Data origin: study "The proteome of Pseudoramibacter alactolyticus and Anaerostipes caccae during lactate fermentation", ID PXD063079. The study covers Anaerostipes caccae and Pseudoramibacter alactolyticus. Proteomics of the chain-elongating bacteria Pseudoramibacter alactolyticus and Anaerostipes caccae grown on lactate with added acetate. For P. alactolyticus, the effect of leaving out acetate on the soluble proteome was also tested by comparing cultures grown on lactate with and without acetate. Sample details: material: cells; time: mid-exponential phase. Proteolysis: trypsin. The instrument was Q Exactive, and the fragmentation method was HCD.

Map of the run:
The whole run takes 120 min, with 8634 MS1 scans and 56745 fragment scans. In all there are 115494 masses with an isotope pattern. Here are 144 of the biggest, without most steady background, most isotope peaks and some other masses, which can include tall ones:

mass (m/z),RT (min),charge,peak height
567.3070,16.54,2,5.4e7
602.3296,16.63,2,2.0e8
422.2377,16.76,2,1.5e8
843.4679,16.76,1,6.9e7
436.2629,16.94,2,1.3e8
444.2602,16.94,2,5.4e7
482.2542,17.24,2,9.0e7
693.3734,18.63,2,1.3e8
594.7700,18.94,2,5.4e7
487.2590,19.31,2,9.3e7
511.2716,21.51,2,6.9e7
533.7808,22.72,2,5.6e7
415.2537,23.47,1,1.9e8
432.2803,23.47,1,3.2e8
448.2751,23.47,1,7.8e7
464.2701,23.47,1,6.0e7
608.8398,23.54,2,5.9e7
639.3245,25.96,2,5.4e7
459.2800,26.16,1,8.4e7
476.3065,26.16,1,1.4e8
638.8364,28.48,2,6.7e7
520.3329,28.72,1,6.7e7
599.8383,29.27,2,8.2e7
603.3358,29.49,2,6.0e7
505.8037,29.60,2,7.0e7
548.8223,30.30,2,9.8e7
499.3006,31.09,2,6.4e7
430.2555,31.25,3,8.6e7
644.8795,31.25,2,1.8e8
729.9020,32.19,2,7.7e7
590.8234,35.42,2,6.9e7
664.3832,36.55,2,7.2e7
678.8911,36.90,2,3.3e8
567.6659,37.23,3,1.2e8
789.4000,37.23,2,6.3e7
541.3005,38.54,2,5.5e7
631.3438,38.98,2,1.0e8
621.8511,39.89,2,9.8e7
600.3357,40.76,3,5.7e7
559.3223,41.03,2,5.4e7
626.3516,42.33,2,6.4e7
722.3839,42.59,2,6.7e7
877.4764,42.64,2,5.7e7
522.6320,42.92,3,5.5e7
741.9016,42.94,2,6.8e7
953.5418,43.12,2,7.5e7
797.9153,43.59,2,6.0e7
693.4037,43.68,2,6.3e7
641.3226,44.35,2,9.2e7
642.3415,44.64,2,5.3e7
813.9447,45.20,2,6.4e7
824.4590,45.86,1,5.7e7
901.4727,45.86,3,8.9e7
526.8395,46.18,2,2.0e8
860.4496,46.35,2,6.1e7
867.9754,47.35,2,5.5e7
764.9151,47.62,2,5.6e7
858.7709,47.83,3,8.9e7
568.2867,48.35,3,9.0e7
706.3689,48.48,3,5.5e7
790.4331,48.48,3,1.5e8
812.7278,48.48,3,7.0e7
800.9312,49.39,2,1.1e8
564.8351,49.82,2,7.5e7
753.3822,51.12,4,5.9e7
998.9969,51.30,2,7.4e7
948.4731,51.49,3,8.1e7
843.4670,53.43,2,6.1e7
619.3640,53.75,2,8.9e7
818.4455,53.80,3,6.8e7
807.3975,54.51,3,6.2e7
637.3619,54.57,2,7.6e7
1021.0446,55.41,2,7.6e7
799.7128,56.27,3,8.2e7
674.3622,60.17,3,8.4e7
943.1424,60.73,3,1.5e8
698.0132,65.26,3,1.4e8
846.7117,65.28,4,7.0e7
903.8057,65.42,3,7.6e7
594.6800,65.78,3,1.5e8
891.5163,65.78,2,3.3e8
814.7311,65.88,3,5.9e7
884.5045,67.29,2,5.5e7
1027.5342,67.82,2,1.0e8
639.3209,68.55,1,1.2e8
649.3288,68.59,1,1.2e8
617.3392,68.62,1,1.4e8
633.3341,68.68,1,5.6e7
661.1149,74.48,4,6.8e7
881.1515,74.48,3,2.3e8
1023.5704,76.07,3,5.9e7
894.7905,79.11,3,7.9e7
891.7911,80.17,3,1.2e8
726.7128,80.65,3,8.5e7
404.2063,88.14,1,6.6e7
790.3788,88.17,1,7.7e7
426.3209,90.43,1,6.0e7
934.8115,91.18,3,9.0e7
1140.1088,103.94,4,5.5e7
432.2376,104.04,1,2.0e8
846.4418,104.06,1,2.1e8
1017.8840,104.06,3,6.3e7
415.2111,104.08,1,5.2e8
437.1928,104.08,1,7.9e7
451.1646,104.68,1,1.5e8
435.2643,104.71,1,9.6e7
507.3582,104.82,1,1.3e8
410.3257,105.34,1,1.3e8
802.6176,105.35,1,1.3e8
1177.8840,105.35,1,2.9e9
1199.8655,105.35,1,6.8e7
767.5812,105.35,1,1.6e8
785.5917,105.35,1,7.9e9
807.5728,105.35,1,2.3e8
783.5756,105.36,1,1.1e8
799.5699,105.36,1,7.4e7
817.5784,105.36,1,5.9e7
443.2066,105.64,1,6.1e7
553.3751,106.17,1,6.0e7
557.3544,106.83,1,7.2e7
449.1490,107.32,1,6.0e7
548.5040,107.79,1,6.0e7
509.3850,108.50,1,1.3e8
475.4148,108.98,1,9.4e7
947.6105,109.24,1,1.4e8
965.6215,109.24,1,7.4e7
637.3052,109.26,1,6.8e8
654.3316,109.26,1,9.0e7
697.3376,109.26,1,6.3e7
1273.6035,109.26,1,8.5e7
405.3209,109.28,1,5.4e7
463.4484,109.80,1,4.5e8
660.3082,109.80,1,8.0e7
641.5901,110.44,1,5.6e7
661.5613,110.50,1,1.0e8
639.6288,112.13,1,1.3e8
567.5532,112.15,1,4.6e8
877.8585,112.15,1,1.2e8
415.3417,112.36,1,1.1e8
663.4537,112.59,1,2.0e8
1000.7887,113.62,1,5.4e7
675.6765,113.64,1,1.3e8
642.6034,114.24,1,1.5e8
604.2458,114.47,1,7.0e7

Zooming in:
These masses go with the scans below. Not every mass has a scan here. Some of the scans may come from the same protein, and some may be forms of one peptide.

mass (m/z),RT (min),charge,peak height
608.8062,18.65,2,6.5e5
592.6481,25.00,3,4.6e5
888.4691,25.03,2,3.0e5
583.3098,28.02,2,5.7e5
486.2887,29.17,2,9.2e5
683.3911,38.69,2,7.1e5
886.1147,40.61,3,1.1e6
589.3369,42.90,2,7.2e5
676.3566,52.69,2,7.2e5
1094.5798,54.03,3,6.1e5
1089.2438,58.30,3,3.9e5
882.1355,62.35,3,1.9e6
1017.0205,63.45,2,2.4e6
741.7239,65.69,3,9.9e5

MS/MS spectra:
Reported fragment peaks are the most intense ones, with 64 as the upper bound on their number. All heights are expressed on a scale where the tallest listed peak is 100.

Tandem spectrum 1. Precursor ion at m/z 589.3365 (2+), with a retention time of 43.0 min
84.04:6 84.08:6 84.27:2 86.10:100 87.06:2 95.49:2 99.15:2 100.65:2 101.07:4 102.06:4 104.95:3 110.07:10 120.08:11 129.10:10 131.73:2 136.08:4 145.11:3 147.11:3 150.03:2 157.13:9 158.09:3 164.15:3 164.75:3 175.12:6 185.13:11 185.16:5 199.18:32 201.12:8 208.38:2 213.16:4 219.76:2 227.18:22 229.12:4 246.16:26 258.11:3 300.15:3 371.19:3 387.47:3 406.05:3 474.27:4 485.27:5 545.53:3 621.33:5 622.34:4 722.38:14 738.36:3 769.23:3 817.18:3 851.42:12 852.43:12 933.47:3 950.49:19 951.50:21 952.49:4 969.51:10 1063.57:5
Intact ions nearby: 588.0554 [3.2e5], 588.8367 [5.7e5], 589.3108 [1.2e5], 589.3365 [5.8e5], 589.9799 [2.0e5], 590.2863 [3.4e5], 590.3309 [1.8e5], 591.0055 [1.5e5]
Matched peaks:
mz,ion
84.04,immonium E-H2O
86.10,immonium L/I
102.06,immonium E
120.08,immonium F
158.09,y1-NH3
175.12,y1
185.16,LV-CO internal
199.18,a2
201.12,VE-CO internal
213.16,LV internal
227.18,b2
229.12,VE internal
246.16,y2
300.15,IDA internal
474.27,y4
621.33,y5
722.38,y6
851.42,y7
852.43,y7+i
933.47,y8-NH3
950.49,y8
951.50,y8+i
1063.57,y9
Sequence: ILVETFIDAR picked at isotope +1
Est. probability: 99%

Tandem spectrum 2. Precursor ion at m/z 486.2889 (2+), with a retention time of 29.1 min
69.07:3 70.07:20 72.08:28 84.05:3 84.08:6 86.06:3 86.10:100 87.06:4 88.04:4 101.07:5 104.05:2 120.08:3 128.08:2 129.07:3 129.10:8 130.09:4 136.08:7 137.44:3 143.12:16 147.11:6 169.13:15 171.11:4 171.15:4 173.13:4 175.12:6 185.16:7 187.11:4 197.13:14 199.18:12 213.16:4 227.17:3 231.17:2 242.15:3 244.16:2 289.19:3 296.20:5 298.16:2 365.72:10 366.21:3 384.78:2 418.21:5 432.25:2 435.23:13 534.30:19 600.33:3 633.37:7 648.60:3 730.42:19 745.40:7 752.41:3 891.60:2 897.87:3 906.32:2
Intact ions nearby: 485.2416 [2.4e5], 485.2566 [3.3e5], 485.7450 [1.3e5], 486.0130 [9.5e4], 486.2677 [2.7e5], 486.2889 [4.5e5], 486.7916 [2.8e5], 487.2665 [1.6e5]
Matched peaks:
mz,ion
70.07,immonium P
72.08,immonium V
86.10,immonium L/I
101.07,a2
129.07,b2
136.08,immonium Y
143.12,GI-CO internal
169.13,PV-CO internal
171.11,GI internal
175.12,y1
197.13,PV internal
242.15,b3
296.20,PVV internal
365.72,y6^2
418.21,y3-NH3
435.23,y3
534.30,y4
633.37,y5
730.42,y6
Sequence: AGIPVVPYR
Est. probability: 90%

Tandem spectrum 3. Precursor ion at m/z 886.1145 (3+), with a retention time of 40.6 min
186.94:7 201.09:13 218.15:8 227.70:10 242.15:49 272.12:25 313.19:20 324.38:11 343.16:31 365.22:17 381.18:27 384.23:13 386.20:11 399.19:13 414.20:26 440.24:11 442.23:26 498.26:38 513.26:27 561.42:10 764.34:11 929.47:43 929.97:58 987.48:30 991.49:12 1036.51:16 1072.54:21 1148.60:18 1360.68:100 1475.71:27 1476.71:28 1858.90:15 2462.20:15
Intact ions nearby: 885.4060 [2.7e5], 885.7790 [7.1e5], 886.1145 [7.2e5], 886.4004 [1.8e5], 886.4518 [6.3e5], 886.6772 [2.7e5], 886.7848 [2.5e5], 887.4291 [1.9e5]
Matched peaks:
mz,ion
201.09,AE internal
218.15,y2
242.15,b3
272.12,AAE internal
313.19,b4
343.16,ENV internal
365.22,y3
399.19,VDPS internal
442.23,b5
498.26,PSVVD internal
513.26,b6
929.47,y17^2
929.97,y17^2+i
1036.51,y19^2
1148.60,y10
1360.68,y12
1475.71,y13
1476.71,y13+i
Sequence: AVAAEAAVDPSVVDPDAVDRENVFAK picked at isotope +1
Est. probability: 90%

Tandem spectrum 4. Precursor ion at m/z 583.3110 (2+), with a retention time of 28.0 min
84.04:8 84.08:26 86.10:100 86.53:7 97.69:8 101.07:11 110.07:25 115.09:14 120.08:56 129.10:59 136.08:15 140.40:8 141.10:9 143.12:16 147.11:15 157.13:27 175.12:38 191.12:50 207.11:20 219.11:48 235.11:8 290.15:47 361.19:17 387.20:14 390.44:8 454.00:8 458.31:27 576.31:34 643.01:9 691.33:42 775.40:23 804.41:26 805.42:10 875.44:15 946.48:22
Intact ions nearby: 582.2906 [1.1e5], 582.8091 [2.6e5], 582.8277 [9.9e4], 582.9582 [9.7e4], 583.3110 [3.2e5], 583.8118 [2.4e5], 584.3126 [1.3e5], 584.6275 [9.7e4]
Matched peaks:
mz,ion
86.10,immonium L/I
120.08,immonium F
175.12,y1
191.12,a2
219.11,b2
290.15,b3
361.19,b4
576.31,y6
691.33,y7
804.41,y8
875.44,y9
946.48,y10
Sequence: AFAAIDGSGLSR picked at isotope +1
Est. probability: 90%

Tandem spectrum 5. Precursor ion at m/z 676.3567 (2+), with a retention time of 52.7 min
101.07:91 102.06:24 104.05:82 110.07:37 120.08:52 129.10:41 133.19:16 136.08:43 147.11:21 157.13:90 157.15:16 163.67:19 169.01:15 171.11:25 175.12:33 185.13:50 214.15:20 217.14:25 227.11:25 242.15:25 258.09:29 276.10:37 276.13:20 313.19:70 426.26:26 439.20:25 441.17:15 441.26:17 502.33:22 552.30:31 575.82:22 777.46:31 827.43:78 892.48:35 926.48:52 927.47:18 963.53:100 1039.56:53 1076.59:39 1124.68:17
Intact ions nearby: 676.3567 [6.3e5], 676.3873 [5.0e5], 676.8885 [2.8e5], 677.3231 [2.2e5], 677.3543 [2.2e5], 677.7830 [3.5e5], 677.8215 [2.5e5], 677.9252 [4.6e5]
Matched peaks:
mz,ion
101.07,immonium Q
104.05,immonium M
120.08,immonium F
175.12,y1
258.09,b3-H2O
276.10,b3
502.33,y4
777.46,y6
892.48,y7
963.53,y8
1076.59,y9
Sequence: GSMLADFQILTR
Est. probability: 95%

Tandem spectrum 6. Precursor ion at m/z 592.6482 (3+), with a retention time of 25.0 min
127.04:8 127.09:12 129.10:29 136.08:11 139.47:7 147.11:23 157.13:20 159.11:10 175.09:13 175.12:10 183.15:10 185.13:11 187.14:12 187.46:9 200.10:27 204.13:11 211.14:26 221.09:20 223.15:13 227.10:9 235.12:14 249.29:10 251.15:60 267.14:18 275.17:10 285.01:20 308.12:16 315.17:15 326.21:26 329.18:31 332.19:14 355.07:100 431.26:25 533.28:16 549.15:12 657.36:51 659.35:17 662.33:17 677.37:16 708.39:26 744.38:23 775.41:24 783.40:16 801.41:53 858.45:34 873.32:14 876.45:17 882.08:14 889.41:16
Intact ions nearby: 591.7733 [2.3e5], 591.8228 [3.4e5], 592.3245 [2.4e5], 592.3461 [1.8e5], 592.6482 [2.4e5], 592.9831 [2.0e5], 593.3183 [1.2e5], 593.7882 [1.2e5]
Matched peaks:
mz,ion
129.10,y1-H2O
147.11,y1
200.10,b2
204.13,y2
227.10,PE internal
235.12,PH internal
267.14,b5^2
315.17,y3-NH3
329.18,y6^2
332.19,y3
431.26,y4
533.28,b5
657.36,y6
662.33,b6
744.38,y7
775.41,b7
783.40,y8-H2O
801.41,y8
858.45,b8-H2O
876.45,b8
Sequence: AQPHVEITVGSPEVQGK
Est. probability: 99%

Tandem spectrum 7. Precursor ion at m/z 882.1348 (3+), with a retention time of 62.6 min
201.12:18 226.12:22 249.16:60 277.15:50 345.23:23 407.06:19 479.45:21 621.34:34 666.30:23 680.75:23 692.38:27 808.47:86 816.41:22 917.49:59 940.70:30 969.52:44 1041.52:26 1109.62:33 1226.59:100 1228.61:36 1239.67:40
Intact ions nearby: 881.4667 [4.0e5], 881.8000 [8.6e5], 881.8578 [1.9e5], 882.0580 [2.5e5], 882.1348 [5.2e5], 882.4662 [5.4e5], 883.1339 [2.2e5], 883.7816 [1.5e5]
Matched peaks:
mz,ion
249.16,a2
277.15,b2
969.52,y8
1226.59,y10
Sequence: YLIVTDDEKILIPC[Carbamidomethyl]FGFIQTEK picked at isotope +2
Est. probability: 60%
Other candidates: other (confidence 40%)

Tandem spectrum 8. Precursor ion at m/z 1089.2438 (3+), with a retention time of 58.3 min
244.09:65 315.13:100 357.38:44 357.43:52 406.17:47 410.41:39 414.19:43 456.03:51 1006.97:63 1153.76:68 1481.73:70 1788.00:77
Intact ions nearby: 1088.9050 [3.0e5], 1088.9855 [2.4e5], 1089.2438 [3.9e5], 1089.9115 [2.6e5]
Matched peaks:
mz,ion
244.09,b2
315.13,b3
414.19,b4
1788.00,y17
Sequence: DQAVQITSAETLGYPLFIKPVNMGSSVGITK picked at isotope +1
Est. probability: 55%
Other candidates: other (confidence 45%)

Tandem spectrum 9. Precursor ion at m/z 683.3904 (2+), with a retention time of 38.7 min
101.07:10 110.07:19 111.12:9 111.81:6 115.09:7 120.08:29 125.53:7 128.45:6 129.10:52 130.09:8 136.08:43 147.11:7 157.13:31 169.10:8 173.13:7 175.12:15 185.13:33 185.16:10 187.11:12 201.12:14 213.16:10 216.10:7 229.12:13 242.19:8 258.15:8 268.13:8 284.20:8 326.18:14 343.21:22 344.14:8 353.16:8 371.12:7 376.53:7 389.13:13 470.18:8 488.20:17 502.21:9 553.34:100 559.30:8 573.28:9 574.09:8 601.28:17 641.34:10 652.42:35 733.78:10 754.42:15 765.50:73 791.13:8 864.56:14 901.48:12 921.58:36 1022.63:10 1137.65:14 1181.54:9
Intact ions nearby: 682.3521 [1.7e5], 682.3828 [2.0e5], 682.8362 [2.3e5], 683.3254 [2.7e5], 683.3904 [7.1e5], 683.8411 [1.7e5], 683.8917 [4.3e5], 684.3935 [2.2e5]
Matched peaks:
mz,ion
169.10,PA internal
175.12,y1
185.16,VL-CO internal
201.12,a2
213.16,VL internal
229.12,b2
258.15,TGV internal
326.18,y3-NH3
343.21,y3
344.14,b3
389.13,DDTG internal
502.21,b5
553.34,y5
601.28,b6
652.42,y6
765.50,y7
864.56,y8
921.58,y9
1022.63,y10
1137.65,y11
Sequence: IDDTGVLVPIPAR
Est. probability: 99%

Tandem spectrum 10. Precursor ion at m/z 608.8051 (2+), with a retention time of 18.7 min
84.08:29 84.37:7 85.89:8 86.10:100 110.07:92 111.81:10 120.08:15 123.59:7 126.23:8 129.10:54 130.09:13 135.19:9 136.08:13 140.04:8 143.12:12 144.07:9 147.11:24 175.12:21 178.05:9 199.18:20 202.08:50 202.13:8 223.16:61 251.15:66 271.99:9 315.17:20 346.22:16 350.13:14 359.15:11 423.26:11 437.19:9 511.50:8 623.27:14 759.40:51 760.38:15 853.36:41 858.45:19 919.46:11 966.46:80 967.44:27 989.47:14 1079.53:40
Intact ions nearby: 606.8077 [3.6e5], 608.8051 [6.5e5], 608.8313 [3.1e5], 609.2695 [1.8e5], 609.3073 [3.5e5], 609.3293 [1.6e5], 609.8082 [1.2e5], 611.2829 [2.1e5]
Matched peaks:
mz,ion
86.10,immonium L/I
110.07,immonium H
175.12,y1
223.16,a2
251.15,b2
346.22,b3-H2O
623.27,y5
853.36,y7
966.46,y8
1079.53,y9
Sequence: HLITETMSER
Est. probability: 99%

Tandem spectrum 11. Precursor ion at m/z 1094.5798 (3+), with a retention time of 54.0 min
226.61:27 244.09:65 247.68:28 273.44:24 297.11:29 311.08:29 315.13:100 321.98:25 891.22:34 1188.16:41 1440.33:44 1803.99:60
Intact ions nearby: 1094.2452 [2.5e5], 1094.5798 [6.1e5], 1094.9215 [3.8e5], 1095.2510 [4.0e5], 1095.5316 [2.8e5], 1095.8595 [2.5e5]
Matched peaks:
mz,ion
244.09,b2
315.13,b3
1803.99,y17
Sequence: DQAVQITSAETLGYPLFIKPVNM[Oxidation]GSSVGITK picked at isotope +1
Est. probability: 50%
Other candidates: other (confidence 50%)

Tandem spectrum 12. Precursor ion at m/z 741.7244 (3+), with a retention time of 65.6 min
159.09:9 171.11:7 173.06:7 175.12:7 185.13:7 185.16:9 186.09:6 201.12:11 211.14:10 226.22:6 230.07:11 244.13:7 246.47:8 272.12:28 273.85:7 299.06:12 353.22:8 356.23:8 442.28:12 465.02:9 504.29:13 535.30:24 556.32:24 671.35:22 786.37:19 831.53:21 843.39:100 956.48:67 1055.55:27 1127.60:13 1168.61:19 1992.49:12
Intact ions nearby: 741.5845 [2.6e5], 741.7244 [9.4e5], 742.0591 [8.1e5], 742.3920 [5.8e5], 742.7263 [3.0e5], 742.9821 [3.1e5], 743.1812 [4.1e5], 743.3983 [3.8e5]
Matched peaks:
mz,ion
159.09,immonium W
171.11,a2
173.06,GD internal
175.12,y1
211.14,PL internal
230.07,DN internal
244.13,KD internal
442.28,y4
556.32,y5
671.35,y6
786.37,y7
843.39,y8
956.48,y9
1055.55,y10
1168.61,b10
Sequence: TPWKDWIVAAVIGDDNPLGR
Est. probability: 90%

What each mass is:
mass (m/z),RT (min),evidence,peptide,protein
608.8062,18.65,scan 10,HLITETMSER,Uncharacterized protein (E6MET4)
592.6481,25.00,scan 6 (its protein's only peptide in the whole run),AQPHVEITVGSPEVQGK,FMN-binding protein (E6MHP9) (rests on one peptide)
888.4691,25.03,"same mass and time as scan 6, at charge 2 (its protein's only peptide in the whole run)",AQPHVEITVGSPEVQGK,FMN-binding protein (E6MHP9) (rests on one peptide)
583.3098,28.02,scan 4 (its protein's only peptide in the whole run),AFAAIDGSGLSR picked at isotope +1,ddl (rests on one peptide)
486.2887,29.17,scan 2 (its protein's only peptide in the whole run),AGIPVVPYR,ddl (rests on one peptide)
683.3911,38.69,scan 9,IDDTGVLVPIPAR,Uncharacterized protein (E6MET4)
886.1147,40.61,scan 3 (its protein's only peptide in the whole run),AVAAEAAVDPSVVDPDAVDRENVFAK picked at isotope +1,"Transporter, CPA2 family (E6MHB6) (rests on one peptide)"
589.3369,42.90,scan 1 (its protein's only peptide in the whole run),ILVETFIDAR picked at isotope +1,ddl (rests on one peptide)
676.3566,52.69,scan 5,GSMLADFQILTR,Uncharacterized protein (E6MET4)
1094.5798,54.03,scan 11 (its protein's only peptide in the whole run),DQAVQITSAETLGYPLFIKPVNM[Oxidation]GSSVGITK picked at isotope +1 (uncertain),"ddl, if the peptide is right (rests on one peptide)"
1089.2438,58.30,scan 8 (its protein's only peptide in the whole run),DQAVQITSAETLGYPLFIKPVNMGSSVGITK picked at isotope +1 (uncertain),"ddl, if the peptide is right (rests on one peptide)"
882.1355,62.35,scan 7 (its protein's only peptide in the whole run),YLIVTDDEKILIPC[Carbamidomethyl]FGFIQTEK picked at isotope +2 (uncertain),"FMN-binding protein (E6MHP9), if the peptide is right (rests on one peptide)"
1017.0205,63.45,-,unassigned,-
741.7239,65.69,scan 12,TPWKDWIVAAVIGDDNPLGR,Uncharacterized protein (E6MET4)

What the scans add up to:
- Scans 1, 2 and 4: 3 peptides of D-alanine--D-alanine ligase (ddl, E6MIC9). These scans cover residues 139-147, 208-217 and 280-291 of its 353 residues. Scans 8 and 11 may belong here too.
- Scans 5, 9, 10 and 12: 4 peptides of Uncharacterized protein (HMP0721_0506, E6MET4). These scans cover residues 72-91, 106-117, 188-200 and 331-340 of its 425 residues.